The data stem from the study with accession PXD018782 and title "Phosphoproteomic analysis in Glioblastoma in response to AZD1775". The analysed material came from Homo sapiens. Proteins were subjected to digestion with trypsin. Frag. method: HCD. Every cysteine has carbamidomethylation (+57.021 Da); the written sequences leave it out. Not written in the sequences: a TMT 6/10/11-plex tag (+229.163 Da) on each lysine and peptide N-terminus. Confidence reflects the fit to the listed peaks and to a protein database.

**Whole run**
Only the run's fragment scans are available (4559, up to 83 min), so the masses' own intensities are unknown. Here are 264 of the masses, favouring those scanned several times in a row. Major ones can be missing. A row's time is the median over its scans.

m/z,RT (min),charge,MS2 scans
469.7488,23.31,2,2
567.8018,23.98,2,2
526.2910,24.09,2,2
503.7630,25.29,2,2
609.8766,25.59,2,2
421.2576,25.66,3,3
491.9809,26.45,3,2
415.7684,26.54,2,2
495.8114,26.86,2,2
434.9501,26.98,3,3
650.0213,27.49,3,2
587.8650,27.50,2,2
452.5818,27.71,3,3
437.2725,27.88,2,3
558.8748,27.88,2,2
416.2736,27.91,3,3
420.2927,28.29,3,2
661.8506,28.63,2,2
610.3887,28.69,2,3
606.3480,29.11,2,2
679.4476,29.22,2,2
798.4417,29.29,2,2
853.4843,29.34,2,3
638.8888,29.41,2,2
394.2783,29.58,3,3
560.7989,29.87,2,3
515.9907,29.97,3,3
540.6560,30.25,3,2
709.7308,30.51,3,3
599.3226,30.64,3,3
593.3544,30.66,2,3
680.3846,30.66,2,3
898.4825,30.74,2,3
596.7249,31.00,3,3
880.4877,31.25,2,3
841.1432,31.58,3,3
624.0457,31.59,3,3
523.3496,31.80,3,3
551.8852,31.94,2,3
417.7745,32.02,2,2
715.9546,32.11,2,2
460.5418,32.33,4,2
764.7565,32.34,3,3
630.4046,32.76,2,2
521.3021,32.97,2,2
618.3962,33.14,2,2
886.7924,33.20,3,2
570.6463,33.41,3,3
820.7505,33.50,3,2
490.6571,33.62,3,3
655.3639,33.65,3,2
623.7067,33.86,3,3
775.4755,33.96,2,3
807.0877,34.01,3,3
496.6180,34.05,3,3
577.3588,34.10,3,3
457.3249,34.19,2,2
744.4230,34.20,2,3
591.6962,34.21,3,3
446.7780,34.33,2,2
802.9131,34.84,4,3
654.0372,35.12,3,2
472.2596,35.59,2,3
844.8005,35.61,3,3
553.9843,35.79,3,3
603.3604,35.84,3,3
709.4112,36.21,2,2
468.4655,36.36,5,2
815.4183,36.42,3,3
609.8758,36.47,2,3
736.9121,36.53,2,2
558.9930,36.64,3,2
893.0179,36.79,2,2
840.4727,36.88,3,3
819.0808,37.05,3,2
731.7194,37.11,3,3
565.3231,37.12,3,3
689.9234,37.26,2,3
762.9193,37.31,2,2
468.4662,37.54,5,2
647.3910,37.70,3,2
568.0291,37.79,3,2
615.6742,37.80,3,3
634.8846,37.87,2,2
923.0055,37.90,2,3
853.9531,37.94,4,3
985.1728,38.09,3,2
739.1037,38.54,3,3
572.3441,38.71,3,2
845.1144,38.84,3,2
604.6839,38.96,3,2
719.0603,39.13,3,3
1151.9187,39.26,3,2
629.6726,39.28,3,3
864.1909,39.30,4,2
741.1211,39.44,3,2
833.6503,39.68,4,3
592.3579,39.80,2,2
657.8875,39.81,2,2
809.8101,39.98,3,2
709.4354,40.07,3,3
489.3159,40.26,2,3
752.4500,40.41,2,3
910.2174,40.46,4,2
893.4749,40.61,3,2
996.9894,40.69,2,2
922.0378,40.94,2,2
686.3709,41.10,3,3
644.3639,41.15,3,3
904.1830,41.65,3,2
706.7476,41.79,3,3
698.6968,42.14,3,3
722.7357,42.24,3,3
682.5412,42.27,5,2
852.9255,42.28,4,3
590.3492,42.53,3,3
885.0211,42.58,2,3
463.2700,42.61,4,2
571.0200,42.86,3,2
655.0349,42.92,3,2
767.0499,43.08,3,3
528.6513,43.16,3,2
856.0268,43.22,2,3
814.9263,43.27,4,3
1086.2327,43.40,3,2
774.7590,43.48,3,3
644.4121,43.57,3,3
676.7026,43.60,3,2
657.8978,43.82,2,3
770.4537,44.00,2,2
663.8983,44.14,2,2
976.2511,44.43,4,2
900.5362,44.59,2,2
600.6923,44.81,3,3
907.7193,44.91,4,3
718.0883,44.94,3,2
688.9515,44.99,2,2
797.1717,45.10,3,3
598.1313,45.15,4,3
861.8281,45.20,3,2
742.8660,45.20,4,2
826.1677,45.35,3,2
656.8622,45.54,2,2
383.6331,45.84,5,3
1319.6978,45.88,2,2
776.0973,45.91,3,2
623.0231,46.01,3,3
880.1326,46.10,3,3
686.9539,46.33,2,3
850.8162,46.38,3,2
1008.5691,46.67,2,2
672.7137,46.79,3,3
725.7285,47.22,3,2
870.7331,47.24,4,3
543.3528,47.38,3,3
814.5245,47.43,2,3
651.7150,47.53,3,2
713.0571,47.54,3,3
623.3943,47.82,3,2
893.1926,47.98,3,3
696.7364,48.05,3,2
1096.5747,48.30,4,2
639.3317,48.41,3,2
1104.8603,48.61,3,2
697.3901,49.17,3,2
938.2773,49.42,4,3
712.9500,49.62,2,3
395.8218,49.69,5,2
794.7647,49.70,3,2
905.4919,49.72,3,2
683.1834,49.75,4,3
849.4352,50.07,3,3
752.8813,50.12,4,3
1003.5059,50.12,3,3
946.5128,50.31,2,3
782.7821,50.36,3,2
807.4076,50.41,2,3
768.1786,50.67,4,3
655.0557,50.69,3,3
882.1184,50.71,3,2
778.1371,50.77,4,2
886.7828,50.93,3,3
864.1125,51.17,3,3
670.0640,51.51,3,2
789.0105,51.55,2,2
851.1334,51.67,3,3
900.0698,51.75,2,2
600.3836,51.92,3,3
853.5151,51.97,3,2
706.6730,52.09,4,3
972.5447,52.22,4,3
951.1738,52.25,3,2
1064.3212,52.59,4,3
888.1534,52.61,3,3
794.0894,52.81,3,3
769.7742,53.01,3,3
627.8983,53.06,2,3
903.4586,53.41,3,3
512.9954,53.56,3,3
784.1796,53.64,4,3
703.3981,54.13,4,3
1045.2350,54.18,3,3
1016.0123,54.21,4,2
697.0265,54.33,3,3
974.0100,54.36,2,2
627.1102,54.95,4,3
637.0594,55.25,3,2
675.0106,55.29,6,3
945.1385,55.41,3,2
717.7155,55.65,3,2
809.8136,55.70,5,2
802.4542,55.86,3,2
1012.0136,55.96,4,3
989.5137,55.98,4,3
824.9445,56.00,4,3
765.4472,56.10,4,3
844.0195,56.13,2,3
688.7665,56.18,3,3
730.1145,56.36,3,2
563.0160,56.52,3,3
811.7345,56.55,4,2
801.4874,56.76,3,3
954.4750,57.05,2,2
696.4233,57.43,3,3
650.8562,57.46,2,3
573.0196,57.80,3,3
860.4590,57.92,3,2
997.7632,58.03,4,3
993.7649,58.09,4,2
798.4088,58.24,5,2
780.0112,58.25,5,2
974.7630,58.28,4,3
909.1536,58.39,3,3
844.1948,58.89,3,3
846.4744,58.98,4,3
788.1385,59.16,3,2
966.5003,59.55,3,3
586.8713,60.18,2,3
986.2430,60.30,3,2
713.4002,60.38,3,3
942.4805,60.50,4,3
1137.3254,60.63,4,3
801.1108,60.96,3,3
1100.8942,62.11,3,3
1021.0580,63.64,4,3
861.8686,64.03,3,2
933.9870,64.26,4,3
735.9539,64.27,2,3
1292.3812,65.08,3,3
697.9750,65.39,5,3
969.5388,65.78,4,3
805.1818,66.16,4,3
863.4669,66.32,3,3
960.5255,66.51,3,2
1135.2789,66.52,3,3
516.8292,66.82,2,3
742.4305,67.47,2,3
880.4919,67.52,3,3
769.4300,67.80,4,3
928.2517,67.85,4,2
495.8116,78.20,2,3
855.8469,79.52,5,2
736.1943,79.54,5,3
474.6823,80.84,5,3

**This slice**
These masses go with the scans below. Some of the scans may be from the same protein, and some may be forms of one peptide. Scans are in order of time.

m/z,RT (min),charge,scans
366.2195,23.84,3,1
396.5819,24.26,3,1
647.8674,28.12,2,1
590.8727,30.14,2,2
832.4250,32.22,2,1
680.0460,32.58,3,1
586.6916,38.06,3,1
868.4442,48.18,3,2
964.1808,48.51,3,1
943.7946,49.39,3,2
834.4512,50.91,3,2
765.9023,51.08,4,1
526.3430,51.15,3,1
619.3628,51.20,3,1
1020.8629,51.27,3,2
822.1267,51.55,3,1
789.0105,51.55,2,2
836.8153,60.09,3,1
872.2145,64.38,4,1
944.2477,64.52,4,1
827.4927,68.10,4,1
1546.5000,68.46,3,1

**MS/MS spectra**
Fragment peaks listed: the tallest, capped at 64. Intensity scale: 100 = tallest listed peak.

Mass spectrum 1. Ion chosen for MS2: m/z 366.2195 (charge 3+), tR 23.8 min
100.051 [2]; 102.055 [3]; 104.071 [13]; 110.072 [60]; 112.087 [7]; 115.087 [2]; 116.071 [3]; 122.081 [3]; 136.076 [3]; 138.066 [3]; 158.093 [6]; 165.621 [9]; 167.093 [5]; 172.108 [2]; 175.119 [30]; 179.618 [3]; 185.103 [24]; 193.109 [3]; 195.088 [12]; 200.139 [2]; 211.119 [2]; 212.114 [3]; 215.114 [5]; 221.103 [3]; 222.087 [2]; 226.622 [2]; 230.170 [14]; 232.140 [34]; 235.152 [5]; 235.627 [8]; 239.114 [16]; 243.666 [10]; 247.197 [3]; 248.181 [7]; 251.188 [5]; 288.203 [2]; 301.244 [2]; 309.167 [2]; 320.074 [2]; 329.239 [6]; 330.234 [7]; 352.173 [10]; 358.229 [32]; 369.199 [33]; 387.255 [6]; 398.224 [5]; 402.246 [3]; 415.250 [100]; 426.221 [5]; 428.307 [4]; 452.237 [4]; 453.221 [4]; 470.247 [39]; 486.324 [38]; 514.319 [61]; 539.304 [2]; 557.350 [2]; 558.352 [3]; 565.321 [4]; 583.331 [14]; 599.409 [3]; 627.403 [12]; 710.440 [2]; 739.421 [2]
Assignments: y1 +R 175.119 | y2 +G 232.140 | y3 +H 369.199 | y3^2 185.103 | y4 +T 470.247 | y4^2 235.627 | y5 +L 583.331 | y7 +GV 739.421 | b1 +Q 358.229 | b2 +G 415.250 | b3 +V 514.319 | b4 +L 627.403 | y1-NH3 158.093 | y2-NH3 215.114 | y3-NH3 352.173 | y4-H2O 452.237 | y4-NH3 453.221 | y4-H2O^2 226.622 | y5-H2O 565.321 | b2-NH3 398.224 | b5-H2O 710.440 | a1 330.234 | a2 387.255 | a3 486.324 | a4 599.409 | internal HG-CO 167.093 | internal HG 195.088 | internal TH-CO 211.119 | internal TH-H2O 221.103 | internal TH 239.114 | H immonium 110.072 | R-NH3 immonium 112.087 | tag ion 230.170
Potential peptides:
  QGVLTHGR (0.99)
Source protein: Small ribosomal subunit protein eS6 (RPS6, P62753)

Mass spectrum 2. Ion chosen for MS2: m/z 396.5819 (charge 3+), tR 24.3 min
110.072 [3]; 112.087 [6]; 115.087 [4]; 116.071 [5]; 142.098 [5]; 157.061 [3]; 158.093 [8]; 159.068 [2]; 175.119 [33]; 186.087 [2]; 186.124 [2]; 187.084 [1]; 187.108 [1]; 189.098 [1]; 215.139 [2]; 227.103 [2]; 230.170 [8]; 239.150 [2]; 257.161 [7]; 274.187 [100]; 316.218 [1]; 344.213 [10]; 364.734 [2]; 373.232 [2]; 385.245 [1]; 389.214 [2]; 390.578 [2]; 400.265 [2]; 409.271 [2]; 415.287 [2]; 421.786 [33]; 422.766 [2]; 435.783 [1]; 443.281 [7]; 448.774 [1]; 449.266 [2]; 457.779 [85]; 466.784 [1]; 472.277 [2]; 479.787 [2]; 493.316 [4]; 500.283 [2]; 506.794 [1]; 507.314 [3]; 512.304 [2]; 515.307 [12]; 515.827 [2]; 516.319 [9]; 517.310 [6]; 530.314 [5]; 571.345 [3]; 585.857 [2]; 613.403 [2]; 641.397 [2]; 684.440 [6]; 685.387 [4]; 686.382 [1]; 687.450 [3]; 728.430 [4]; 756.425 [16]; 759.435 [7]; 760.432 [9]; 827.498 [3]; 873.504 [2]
Assignments: none
Potential peptides: unassigned

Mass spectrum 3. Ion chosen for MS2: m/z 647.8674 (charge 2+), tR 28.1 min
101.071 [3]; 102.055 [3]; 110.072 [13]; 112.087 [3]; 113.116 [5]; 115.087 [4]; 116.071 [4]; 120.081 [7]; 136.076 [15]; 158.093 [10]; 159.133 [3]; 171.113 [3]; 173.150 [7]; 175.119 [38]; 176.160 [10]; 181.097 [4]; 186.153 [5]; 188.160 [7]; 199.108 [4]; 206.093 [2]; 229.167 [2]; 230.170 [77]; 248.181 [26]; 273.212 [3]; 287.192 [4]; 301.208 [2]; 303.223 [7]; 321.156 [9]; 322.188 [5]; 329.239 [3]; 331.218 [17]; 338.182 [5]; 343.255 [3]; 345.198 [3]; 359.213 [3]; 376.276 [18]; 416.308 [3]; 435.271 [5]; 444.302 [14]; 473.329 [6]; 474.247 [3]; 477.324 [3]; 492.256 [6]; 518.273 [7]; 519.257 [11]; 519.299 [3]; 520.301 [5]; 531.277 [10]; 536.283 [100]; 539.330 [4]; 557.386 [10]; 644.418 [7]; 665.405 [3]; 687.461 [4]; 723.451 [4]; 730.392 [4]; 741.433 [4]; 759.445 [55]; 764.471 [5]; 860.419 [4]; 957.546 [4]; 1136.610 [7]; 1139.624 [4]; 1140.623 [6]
Assignments: y1 +R 175.119 | y2 +Y 338.182 | y4 +PT 536.283 | b1 +T 331.218 | b2 +L 444.302 | b3 +L 557.386 | b4 +S 644.418 | b5 +D 759.445 | b7 +PT 957.546 | y1-NH3 158.093 | y2-NH3 321.156 | y4-H2O 518.273 | y4-NH3 519.257 | y8-NH3^2 474.247 | b5-H2O 741.433 | a1 303.223 | a2 416.308 | internal PT-CO 171.113 | internal PT-H2O 181.097 | internal PT 199.108 | R-NH3 immonium 112.087 | Y immonium 136.076 | tag ion 230.170
Potential peptides:
  TLLSDPTYR (0.99)
Source protein: Stress-induced-phosphoprotein 1 (STIP1, P31948)

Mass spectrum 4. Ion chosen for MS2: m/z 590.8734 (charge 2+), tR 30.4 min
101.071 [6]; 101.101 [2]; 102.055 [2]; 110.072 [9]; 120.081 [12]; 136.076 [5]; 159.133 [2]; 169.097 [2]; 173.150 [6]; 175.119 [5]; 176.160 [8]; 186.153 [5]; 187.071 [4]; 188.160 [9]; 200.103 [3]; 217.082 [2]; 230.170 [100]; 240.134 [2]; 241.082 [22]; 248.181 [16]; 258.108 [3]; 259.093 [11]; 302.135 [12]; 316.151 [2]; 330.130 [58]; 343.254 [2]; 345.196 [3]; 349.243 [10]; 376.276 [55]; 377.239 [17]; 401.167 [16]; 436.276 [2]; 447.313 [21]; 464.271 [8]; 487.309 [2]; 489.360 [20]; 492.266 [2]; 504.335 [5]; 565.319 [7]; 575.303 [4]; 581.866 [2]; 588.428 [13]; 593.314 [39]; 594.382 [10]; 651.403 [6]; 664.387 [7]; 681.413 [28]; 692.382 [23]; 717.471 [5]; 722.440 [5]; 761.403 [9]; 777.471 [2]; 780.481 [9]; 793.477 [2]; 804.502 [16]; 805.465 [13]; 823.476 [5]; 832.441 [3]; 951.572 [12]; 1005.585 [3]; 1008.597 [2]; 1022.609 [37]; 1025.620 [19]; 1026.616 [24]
Assignments: none
Potential peptides: unidentified

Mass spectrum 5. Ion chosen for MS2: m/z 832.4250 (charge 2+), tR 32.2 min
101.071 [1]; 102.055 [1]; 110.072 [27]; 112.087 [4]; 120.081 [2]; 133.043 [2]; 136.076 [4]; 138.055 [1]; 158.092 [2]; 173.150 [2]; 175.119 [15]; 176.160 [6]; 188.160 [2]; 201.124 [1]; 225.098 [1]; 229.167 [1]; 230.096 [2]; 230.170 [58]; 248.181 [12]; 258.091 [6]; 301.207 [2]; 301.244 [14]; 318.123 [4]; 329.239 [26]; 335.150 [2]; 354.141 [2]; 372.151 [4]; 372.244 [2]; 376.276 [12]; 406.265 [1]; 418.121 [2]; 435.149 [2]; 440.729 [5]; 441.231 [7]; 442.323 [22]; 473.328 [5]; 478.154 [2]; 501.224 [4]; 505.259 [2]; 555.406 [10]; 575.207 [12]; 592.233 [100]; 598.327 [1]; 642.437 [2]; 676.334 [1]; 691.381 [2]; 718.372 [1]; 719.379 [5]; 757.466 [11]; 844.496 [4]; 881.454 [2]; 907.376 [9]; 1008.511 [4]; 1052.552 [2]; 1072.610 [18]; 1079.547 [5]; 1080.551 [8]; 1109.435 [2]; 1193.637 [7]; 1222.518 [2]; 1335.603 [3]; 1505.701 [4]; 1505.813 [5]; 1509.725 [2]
Assignments: y1 +R 175.119 | y2 +C 335.150 | y4 +PC 592.233 | y7 +SLD 907.376 | y9 +SD 1109.435 | y10 +I 1222.518 | y11 +L 1335.603 | b1 +V 329.239 | b2 +L 442.323 | b3 +I 555.406 | b4 +S 642.437 | b5 +D 757.466 | b6 +S 844.496 | b8 +LD 1072.610 | y1-NH3 158.092 | y2-NH3 318.123 | y3-NH3 478.154 | y4-NH3 575.207 | a1 301.244 | internal IS 201.124 | internal PC-CO 230.096 | internal PC 258.091 | internal PCC 418.121 | R-NH3 immonium 112.087 | C(cam) immonium 133.043 | tag ion 230.170
Potential peptides:
  VLISDSLDPCCR (0.99)
Source protein: D-3-phosphoglycerate dehydrogenase (PHGDH, O43175)

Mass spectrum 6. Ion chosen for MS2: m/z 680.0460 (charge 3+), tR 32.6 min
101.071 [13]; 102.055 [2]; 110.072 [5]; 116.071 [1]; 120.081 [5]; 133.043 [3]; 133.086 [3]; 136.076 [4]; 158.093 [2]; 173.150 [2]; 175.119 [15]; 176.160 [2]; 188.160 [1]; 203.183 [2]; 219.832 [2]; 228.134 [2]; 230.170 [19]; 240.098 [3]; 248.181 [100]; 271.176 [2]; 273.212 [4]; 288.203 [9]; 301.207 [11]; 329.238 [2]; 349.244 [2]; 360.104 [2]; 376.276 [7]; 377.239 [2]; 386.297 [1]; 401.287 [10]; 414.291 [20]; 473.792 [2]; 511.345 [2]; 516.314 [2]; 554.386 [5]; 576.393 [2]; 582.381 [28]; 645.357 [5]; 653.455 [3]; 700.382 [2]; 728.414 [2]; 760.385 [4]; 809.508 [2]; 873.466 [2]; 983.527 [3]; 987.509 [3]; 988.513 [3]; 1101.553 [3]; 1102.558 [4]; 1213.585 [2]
Assignments: y1 +R 175.119 | y2 +I 288.203 | y3 +L 401.287 | y4 +D 516.314 | y5 +E 645.357 | y6 +D 760.385 | y7 +L 873.466 | y8 +N 987.509 | y9 +N 1101.553 | b1 +A 301.207 | b2 +L 414.291 | b3 +P 511.345 | b4 +A 582.381 | b6 +VQ 809.508 | y1-NH3 158.093 | y2-NH3 271.176 | a1 273.212 | a2 386.297 | a4 554.386 | internal DED 360.104 | Q immonium 101.071 | E immonium 102.055 | tag ion 230.170 | y8 13C 988.513 | y9 13C 1102.558
Potential peptides:
  ALPAVQQNNLDEDLIR (0.99)
Source protein: Ubiquitin-like modifier-activating enzyme 1 (UBA1, P22314)

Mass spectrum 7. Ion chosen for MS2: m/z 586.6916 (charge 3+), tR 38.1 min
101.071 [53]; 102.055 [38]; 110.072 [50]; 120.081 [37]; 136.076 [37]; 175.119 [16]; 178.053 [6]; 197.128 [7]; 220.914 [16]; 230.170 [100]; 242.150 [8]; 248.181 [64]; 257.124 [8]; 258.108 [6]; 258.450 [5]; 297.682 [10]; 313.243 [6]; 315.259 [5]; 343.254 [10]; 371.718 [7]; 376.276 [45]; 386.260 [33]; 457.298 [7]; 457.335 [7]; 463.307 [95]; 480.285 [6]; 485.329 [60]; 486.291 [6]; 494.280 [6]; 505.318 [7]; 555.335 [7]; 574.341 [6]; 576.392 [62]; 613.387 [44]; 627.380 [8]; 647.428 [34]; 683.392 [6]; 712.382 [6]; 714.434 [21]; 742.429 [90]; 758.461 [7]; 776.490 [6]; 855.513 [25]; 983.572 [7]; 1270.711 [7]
Assignments: y1 +K 376.276 | y2 +S 463.307 | y3 +I 576.392 | y4 +A 647.428 | b2 +GV 386.260 | b3 +V 485.329 | b4 +Q 613.387 | b5 +E 742.429 | b6 +L 855.513 | b7 +Q 983.572 | y5-NH3 758.461 | a3 457.335 | a5 714.434 | internal LQ 242.150 | internal QQ 257.124 | internal QE 258.108 | Q immonium 101.071 | E immonium 102.055 | tag ion 230.170
Potential peptides:
  GVVQELQQAISK (0.99)
Source protein: Elongation factor 1-delta (EEF1D, P29692)

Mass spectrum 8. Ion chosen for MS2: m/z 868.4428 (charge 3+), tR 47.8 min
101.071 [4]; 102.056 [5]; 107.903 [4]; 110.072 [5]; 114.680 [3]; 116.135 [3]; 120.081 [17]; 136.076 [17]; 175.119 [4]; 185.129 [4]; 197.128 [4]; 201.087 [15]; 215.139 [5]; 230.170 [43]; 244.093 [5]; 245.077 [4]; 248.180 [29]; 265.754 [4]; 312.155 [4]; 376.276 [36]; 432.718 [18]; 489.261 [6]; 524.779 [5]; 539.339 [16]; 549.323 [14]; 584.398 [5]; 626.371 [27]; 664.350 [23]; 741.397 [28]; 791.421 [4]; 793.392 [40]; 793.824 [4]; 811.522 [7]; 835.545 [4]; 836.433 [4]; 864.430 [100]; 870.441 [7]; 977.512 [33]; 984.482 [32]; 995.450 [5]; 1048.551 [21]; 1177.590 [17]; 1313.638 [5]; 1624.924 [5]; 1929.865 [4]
Assignments: y1 +K 376.276 | y2 +Y 539.339 | y3 +S 626.371 | y4 +D 741.397 | y5 +E 870.441 | y6 +N 984.482 | y9 +DTL 1313.638 | b3 +TAF 549.323 | b4 +D 664.350 | b5 +E 793.392 | b6 +A 864.430 | b7 +I 977.512 | b8 +A 1048.551 | b9 +E 1177.590 | a6 836.433 | internal AI 185.129 | internal TL-H2O 197.128 | internal EA 201.087 | internal TL 215.139 | internal NE 244.093 | internal DE 245.077 | E immonium 102.056 | F immonium 120.081 | Y immonium 136.076 | tag ion 230.170
Potential peptides:
  TAFDEAIAELDTLNEDSYK (0.99)
Source protein: 14-3-3 protein theta (YWHAQ, P27348)

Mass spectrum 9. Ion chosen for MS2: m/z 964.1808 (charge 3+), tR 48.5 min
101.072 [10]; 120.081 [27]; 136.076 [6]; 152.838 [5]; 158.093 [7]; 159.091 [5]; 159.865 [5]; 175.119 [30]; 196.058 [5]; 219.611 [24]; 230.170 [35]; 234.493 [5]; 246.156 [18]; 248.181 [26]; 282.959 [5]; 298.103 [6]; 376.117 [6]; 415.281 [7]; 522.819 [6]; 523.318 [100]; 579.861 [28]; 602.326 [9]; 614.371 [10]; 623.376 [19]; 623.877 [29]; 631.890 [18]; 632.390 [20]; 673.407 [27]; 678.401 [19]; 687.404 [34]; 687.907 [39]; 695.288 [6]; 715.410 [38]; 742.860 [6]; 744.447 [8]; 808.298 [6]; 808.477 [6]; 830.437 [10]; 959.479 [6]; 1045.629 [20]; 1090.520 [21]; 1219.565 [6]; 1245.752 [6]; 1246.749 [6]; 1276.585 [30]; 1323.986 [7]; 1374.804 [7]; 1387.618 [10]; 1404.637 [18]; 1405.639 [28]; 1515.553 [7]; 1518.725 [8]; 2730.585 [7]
Assignments: y1 +R 175.119 | y2 +A 246.156 | y5 +VQE 602.326 | y6 +I 715.410 | y7 +D 830.437 | y8 +E 959.479 | y9 +M 1090.520 | y10 +E 1219.565 | y11 +G 1276.585 | y12 +Q 1404.637 | b3^2 +KLE 415.281 | b5 +TD 1045.629 | b5^2 523.318 | b6^2 +I 579.861 | b7 +S 1245.752 | b7^2 623.376 | b8^2 +Q 687.404 | y1-NH3 158.093 | y12-NH3 1387.618 | b7-H2O^2 614.371 | b8-H2O^2 678.401 | internal MED 376.117 | Q immonium 101.072 | tag ion 230.170 | b7^2 13C 623.877 | b8^2 13C 687.907 | b7 13C 1246.749 | y12 13C 1405.639
Potential peptides:
  KLETDISQIQGEMEDIVQEAR (0.99)
Source protein: Myosin-4 (MYH4, Q9Y623)

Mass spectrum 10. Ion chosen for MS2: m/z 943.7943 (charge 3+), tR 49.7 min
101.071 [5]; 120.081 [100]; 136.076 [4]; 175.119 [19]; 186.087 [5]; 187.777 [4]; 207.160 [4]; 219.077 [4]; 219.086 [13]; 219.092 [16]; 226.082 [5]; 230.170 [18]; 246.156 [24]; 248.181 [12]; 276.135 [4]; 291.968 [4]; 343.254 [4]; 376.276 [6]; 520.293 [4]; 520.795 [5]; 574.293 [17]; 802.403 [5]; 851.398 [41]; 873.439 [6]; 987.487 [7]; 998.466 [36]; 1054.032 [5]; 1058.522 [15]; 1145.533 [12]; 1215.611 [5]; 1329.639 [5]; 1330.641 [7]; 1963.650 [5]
Assignments: y1 +R 175.119 | y2 +A 246.156 | y5 +NVD 574.293 | y7 +LD 802.403 | y8 +A 873.439 | y9 +N 987.487 | y10 +A 1058.522 | y13 +DGV 1329.639 | b1 +I 343.254 | b5 851.398 | b6 +F 998.466 | b7 +F 1145.533 | internal AN 186.087 | internal FQ 276.135 | Q immonium 101.071 | F immonium 120.081 | Y immonium 136.076 | tag ion 230.170 | y13 13C 1330.641
Potential peptides:
  IYDDDFFQNLDGVANALDNVDAR (0.99)
Source protein: Ubiquitin-like modifier-activating enzyme 1 (UBA1, P22314)

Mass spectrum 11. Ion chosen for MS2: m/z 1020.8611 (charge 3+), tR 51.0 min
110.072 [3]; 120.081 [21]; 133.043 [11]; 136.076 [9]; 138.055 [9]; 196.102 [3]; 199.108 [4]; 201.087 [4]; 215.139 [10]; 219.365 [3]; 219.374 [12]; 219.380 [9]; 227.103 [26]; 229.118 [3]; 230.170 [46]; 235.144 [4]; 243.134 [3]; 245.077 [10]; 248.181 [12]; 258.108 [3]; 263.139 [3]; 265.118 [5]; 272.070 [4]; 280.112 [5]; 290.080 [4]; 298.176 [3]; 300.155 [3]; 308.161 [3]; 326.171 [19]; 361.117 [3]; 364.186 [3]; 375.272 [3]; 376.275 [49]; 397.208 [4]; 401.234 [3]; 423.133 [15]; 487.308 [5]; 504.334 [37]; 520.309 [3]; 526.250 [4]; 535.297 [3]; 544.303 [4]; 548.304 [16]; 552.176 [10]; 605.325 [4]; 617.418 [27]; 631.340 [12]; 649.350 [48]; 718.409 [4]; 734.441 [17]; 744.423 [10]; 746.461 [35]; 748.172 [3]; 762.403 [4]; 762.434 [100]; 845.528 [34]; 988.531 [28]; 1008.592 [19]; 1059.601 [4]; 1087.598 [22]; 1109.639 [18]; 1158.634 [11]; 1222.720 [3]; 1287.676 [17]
Assignments: y1 +K 376.275 | y2 +Q 504.334 | y3 +L 617.418 | y4 +E 746.461 | y5 +V 845.528 | y6 +Y 1008.592 | y7 +T 1109.639 | y8 +I 1222.720 | b2 +GN 401.234 | b3 +F 548.304 | b4 +T 649.350 | b5 +L 762.434 | b7 +PE 988.531 | b8 +V 1087.598 | b9 +A 1158.634 | b10 +E 1287.676 | y2-NH3 487.308 | b4-H2O 631.340 | b5-H2O 744.423 | a3 520.309 | a5 734.441 | a8 1059.601 | internal PE-CO 199.108 | internal AE 201.087 | internal TL 215.139 | internal PE 227.103 | internal EV 229.118 | internal YV-CO 235.144 | internal EI 243.134 | internal DE 245.077 | internal YV 263.139 | internal TY 265.118 | internal EC-H2O 272.070 | internal EC 290.080 | internal EVA 300.155 | internal PEV-H2O 308.161 | internal PEV 326.171 | internal AEC 361.117 | internal TYV 364.186 | internal PEVA 397.208 | internal CFD 423.133 | internal PEVAE 526.250 | internal ECFD 552.176 | F immonium 120.081 | C(cam) immonium 133.043 | Y immonium 136.076 | tag ion 230.170
Potential peptides:
  GNFTLPEVAECFDEITYVELQK (0.99)
Source protein: Heterogeneous nuclear ribonucleoprotein U (HNRNPU, Q00839)

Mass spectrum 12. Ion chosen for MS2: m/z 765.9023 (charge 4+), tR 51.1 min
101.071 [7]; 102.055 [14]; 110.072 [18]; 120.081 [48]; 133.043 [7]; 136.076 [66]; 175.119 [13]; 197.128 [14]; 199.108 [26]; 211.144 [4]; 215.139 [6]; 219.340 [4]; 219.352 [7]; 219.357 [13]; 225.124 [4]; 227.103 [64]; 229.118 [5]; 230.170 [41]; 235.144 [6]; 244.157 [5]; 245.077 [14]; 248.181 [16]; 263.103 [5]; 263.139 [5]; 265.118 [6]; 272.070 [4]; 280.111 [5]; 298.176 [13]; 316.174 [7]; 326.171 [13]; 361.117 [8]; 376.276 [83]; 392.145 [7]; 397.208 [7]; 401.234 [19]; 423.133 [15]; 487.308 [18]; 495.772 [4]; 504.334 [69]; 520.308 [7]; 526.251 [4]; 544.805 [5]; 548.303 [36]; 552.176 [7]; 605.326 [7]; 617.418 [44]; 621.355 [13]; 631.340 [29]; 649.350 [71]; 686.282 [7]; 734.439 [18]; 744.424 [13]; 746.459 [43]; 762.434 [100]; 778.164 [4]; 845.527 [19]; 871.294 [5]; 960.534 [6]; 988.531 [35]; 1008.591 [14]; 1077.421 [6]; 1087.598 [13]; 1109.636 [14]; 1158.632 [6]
The same neutral mass as scan 11, in a different charge state and at about the same time. The peaks in common include scan 11's b9, y1, y2, y3, y4, y5, y6 and y7.
Assignments: y1 +K 376.276 | y2 +Q 504.334 | y3 +L 617.418 | y4 +E 746.459 | y5 +V 845.527 | y6 +Y 1008.591 | y7 +T 1109.636 | b2 +GN 401.234 | b3 +F 548.303 | b4 +T 649.350 | b5 +L 762.434 | b7 +PE 988.531 | b8 +V 1087.598 | b9 +A 1158.632 | y2-NH3 487.308 | y2-NH3^2 244.157 | b4-H2O 631.340 | b5-H2O 744.424 | a3 520.308 | a4 621.355 | a5 734.439 | a7 960.534 | internal TL-H2O 197.128 | internal PE-CO 199.108 | internal LP 211.144 | internal TL 215.139 | internal PE 227.103 | internal EV 229.118 | internal YV-CO 235.144 | internal DE 245.077 | internal FD 263.103 | internal YV 263.139 | internal TY 265.118 | internal PEV 326.171 | internal AEC 361.117 | internal FDE 392.145 | internal PEVA 397.208 | internal CFD 423.133 | internal PEVAE 526.251 | internal ECFD 552.176 | internal PEVAEC 686.282 | Q immonium 101.071 | E immonium 102.055 | F immonium 120.081 | C(cam) immonium 133.043 | Y immonium 136.076 | tag ion 230.170
Potential peptides:
  GNFTLPEVAECFDEITYVELQK (0.99)
Source protein: Heterogeneous nuclear ribonucleoprotein U (HNRNPU, Q00839)

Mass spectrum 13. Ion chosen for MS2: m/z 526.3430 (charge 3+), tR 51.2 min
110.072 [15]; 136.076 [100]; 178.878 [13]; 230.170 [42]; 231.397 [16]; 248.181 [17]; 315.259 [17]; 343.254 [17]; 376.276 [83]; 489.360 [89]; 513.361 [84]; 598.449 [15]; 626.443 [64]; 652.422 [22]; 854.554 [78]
Assignments: y1 +K 376.276 | y2 +L 489.360 | y3 +Y 652.422 | b1 +I 343.254 | b3 +LG 513.361 | b4 +L 626.443 | b6 +LD 854.554 | a1 315.259 | a4 598.449 | Y immonium 136.076 | tag ion 230.170
Potential peptides:
  ILGLLDAYLK (0.99)
Source protein: Elongation factor 1-gamma (EEF1G, P26641)

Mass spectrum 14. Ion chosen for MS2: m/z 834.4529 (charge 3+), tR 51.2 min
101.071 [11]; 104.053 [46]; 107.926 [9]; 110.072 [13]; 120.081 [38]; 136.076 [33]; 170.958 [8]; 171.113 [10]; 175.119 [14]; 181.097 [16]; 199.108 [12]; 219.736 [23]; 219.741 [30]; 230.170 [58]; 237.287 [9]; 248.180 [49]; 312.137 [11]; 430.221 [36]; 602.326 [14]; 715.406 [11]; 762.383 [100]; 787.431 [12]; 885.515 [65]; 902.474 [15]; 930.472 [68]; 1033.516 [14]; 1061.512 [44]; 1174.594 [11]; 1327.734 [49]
Assignments: y1 +R 175.119 | y6 602.326 | y7 +L 715.406 | y9 +GL 885.515 | y13 1327.734 | b5 762.383 | b7 +PA 930.472 | b8 +M 1061.512 | b9 +L 1174.594 | a7 902.474 | a8 1033.516 | internal IG 171.113 | internal PT-H2O 181.097 | internal PT 199.108 | Q immonium 101.071 | M immonium 104.053 | tag ion 230.170
Potential peptides:
  TQTSDPAMLPTMIGLLAEAGVR (0.90)
Source protein: D-3-phosphoglycerate dehydrogenase (PHGDH, O43175)

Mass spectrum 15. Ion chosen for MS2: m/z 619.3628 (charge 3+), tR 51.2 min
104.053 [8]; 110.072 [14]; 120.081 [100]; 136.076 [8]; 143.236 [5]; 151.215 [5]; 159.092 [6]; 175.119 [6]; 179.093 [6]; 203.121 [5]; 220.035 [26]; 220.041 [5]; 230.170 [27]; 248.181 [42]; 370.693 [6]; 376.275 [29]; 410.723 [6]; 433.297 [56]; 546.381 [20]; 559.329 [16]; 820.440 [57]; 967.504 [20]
Assignments: y1 +K 376.275 | y2 +G 433.297 | y3 +L 546.381 | b3 +LTD 559.329 | b5 +FN 820.440 | b6 +F 967.504 | M immonium 104.053 | F immonium 120.081 | tag ion 230.170
Potential peptides:
  LTDFNFLMVLGK (0.99)
Source protein: Protein kinase C alpha type (PRKCA, P17252) (or a close relative)

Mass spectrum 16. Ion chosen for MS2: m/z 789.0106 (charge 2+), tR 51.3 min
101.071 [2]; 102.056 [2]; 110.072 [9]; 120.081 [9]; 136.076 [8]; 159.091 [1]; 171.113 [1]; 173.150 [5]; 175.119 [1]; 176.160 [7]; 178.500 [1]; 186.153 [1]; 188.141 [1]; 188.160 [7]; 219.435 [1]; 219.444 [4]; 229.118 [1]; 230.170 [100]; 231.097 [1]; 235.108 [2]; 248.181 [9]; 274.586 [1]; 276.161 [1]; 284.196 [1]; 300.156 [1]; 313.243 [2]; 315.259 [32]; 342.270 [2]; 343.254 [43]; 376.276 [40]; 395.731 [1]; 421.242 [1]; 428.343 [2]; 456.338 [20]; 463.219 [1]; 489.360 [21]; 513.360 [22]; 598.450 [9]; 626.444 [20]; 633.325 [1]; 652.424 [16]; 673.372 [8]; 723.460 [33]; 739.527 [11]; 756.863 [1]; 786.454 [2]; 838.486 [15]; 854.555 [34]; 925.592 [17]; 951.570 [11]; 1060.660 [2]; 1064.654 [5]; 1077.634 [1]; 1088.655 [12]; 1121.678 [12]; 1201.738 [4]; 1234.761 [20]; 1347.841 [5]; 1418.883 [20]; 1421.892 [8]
Same neutral mass as scan 13, at another charge and at about the same time. Shared peaks include that scan's b1, b3, b4, b6, y1, y2 and y3.
Assignments: y1 +K 376.276 | y2 +L 489.360 | y3 +Y 652.424 | y4 +A 723.460 | y5 +D 838.486 | y6 +L 951.570 | y7 +L 1064.654 | y8 +G 1121.678 | y9 +L 1234.761 | b1 +I 343.254 | b2 +L 456.338 | b3 +G 513.360 | b4 +L 626.444 | b5 +L 739.527 | b6 +D 854.555 | b7 +A 925.592 | b8 +Y 1088.655 | b9 +L 1201.738 | a1 315.259 | a2 428.343 | a4 598.450 | a8 1060.660 | internal LG 171.113 | internal LD 229.118 | internal AY 235.108 | internal LGL 284.196 | internal LDA 300.156 | internal LDAY 463.219 | Y immonium 136.076 | tag ion 230.170
Potential peptides:
  ILGLLDAYLK (0.99)
Source protein: Elongation factor 1-gamma (EEF1G, P26641)

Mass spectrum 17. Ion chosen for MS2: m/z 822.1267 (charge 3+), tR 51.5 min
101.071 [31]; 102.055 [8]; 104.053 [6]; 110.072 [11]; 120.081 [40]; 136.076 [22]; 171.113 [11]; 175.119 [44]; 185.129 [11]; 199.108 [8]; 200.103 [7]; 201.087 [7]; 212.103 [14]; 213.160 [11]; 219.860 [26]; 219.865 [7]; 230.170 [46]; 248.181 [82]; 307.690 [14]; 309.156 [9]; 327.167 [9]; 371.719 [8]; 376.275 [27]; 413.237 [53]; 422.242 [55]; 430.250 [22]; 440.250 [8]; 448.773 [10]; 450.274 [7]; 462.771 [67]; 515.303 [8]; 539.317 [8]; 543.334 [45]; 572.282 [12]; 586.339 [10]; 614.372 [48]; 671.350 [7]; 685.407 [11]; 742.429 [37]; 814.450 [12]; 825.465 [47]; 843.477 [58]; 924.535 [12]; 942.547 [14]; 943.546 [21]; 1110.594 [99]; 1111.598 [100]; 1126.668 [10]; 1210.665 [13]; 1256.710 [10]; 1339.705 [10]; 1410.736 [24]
Assignments: y1 +R 175.119 | y4 +SYF 572.282 | y5 +V 671.350 | y9 1110.594 | b2 +EA 430.250 | b3 +L 543.334 | b4 +A 614.372 | b5 +Q 742.429 | b6 +T 843.477 | b7 +V 942.547 | b9 +LA 1126.668 | b6-H2O 825.465 | b7-H2O 924.535 | internal PTQ-H2O 309.156 | internal PTQ 327.167 | internal VLAE 413.237 | internal PTQL 440.250 | internal PTQLV 539.317 | Q immonium 101.071 | E immonium 102.055 | F immonium 120.081 | Y immonium 136.076 | tag ion 230.170 | y9 13C 1111.598
Potential peptides:
  EALAQTVLAEVPTQLVSYFR (0.99)
Source protein: Copine-1 (CPNE1, Q99829)
Likely also present: LGDAVEQGVINNTVLGYFIGR (3+, m/z 822.12): b3 515.303 | b4 586.339 | b5 685.407 | b6 814.450

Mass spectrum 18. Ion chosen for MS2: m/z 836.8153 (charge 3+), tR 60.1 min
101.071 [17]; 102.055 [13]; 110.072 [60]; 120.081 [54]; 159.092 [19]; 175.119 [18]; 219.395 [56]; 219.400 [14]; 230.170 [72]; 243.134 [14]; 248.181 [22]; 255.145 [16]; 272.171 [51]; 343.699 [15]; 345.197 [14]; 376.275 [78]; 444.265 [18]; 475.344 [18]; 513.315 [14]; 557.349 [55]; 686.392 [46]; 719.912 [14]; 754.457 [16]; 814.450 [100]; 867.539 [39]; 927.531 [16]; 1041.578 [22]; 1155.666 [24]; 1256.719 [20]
Assignments: y1 +R 175.119 | y2 +P 272.171 | y4 +QI 513.315 | y6 +QL 754.457 | y7 +L 867.539 | b1 +D 345.197 | b2 +V 444.265 | b3 +I 557.349 | b4 +E 686.392 | b5 +Q 814.450 | b6 +L 927.531 | b7 +N 1041.578 | y2-NH3 255.145 | internal IE 243.134 | Q immonium 101.071 | E immonium 102.055 | W immonium 159.092 | tag ion 230.170
Potential peptides:
  DVIEQLNLVTTWLQLQIPR (0.99)
Source protein: Proteasome activator complex subunit 1 (PSME1, Q06323)

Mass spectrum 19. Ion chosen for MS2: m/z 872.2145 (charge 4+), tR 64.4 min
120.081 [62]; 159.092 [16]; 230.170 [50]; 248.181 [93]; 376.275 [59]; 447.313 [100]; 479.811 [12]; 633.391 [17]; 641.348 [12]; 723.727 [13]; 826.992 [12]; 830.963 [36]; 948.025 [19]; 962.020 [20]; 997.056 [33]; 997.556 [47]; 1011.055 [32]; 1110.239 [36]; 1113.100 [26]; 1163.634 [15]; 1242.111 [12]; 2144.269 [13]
Assignments: none
Potential peptides: no peptide assigned

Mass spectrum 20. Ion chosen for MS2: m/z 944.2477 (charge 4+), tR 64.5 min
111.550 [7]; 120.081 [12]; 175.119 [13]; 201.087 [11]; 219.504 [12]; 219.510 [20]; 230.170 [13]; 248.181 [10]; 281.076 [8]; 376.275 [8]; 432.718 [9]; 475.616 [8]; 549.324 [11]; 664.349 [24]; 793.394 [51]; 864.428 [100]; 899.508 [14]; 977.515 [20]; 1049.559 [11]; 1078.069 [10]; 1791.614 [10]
Relative to scan 8, the neutral mass is about 1170.66 Da heavier. Shared peaks include scan 8's b3, b4, b5, b6 and b7.
Assignments: y1 +R 175.119 | y16^2 1078.069 | b3 +TAF 549.324 | b4 +D 664.349 | b5 +E 793.394 | b6 +A 864.428 | b7 +I 977.515 | internal EA 201.087 | F immonium 120.081 | tag ion 230.170
Potential peptides:
  TAFDEAIAELDTLNEDSYKDSTLIMQLLR (0.90)
Source protein: 14-3-3 protein theta (YWHAQ, P27348)

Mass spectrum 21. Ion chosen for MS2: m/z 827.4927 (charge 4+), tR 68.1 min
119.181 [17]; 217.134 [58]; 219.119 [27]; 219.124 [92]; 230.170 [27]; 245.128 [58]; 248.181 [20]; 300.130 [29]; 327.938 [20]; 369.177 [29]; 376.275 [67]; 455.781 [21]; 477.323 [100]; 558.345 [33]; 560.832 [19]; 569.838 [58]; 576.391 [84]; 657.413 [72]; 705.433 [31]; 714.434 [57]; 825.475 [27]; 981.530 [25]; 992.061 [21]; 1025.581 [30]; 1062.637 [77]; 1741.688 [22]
Assignments: y1 +K 376.275 | y2 +T 477.323 | y3 +V 576.391 | y4 +E 705.433 | y7 +PFL 1062.637 | b4 558.345 | b5 +V 657.413 | b6 +G 714.434 | b9 +PVD 1025.581 | internal PF-CO 217.134 | internal PF 245.128 | internal NNA 300.130 | internal GPVD 369.177 | tag ion 230.170
Potential peptides:
  ALGSVGPVDLLVNNAAVALLQPFLEVTK (0.90)
Source protein: L-xylulose reductase (DCXR, Q7Z4W1)

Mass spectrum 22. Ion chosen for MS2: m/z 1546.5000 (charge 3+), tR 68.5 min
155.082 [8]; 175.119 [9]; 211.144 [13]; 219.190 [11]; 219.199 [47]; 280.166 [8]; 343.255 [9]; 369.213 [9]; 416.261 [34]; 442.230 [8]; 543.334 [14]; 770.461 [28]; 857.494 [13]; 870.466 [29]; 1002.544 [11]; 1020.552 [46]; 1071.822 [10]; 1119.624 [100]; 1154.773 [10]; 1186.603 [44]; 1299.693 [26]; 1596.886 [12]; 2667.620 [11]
Assignments: y1 +R 175.119 | y3 +QL 416.261 | y7 870.466 | y10 +TNT 1186.603 | y11 +L 1299.693 | y14 +VVV 1596.886 | b1 +L 343.255 | b3 +AE 543.334 | b5 +LN 770.461 | b6 +S 857.494 | b7 +Y 1020.552 | b8 +V 1119.624 | b7-H2O 1002.544 | internal GP 155.082 | internal PL 211.144 | internal PVTA 369.213
Potential peptides:
  LAELNSYVPVTAYTGPLVEDFLSGFQVVVLTNTPLEDQLR (0.90)
Source protein: Ubiquitin-like modifier-activating enzyme 1 (UBA1, P22314)

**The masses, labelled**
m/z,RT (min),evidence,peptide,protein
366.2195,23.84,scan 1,QGVLTHGR,RPS6
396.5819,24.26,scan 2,unassigned,-
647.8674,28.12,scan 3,TLLSDPTYR,STIP1
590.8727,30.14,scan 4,unassigned,-
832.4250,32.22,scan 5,VLISDSLDPCCR,PHGDH
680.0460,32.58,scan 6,ALPAVQQNNLDEDLIR,UBA1
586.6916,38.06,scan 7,GVVQELQQAISK,EEF1D
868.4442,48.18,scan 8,TAFDEAIAELDTLNEDSYK,YWHAQ
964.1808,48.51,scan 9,KLETDISQIQGEMEDIVQEAR,MYH4
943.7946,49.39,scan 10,IYDDDFFQNLDGVANALDNVDAR,UBA1
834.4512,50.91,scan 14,TQTSDPAMLPTMIGLLAEAGVR,PHGDH
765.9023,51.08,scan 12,GNFTLPEVAECFDEITYVELQK,HNRNPU
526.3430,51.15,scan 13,ILGLLDAYLK,EEF1G
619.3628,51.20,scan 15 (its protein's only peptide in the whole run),LTDFNFLMVLGK,PRKCA (or a close relative) (rests on one peptide)
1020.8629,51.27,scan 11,GNFTLPEVAECFDEITYVELQK,HNRNPU
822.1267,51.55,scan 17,EALAQTVLAEVPTQLVSYFR,CPNE1
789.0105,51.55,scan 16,ILGLLDAYLK,EEF1G
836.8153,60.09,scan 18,DVIEQLNLVTTWLQLQIPR,PSME1
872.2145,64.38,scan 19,unassigned,-
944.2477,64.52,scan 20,TAFDEAIAELDTLNEDSYKDSTLIMQLLR,YWHAQ
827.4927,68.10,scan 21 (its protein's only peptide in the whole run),ALGSVGPVDLLVNNAAVALLQPFLEVTK,DCXR (rests on one peptide)
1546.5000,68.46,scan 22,LAELNSYVPVTAYTGPLVEDFLSGFQVVVLTNTPLEDQLR,UBA1

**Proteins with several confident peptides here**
- Scans 5 and 14: 2 peptides of D-3-phosphoglycerate dehydrogenase (PHGDH, O43175). These scans cover residues 9-20 and 470-491 of its 533 residues.
- Scans 6, 10 and 22: 3 peptides of Ubiquitin-like modifier-activating enzyme 1 (UBA1, P22314). These scans cover residues 135-174, 369-384 and 559-581 of its 1058 residues.
- Scans 8 and 20: 2 peptides of 14-3-3 protein theta (YWHAQ, P27348). These scans cover residues 194-222 of its 245 residues.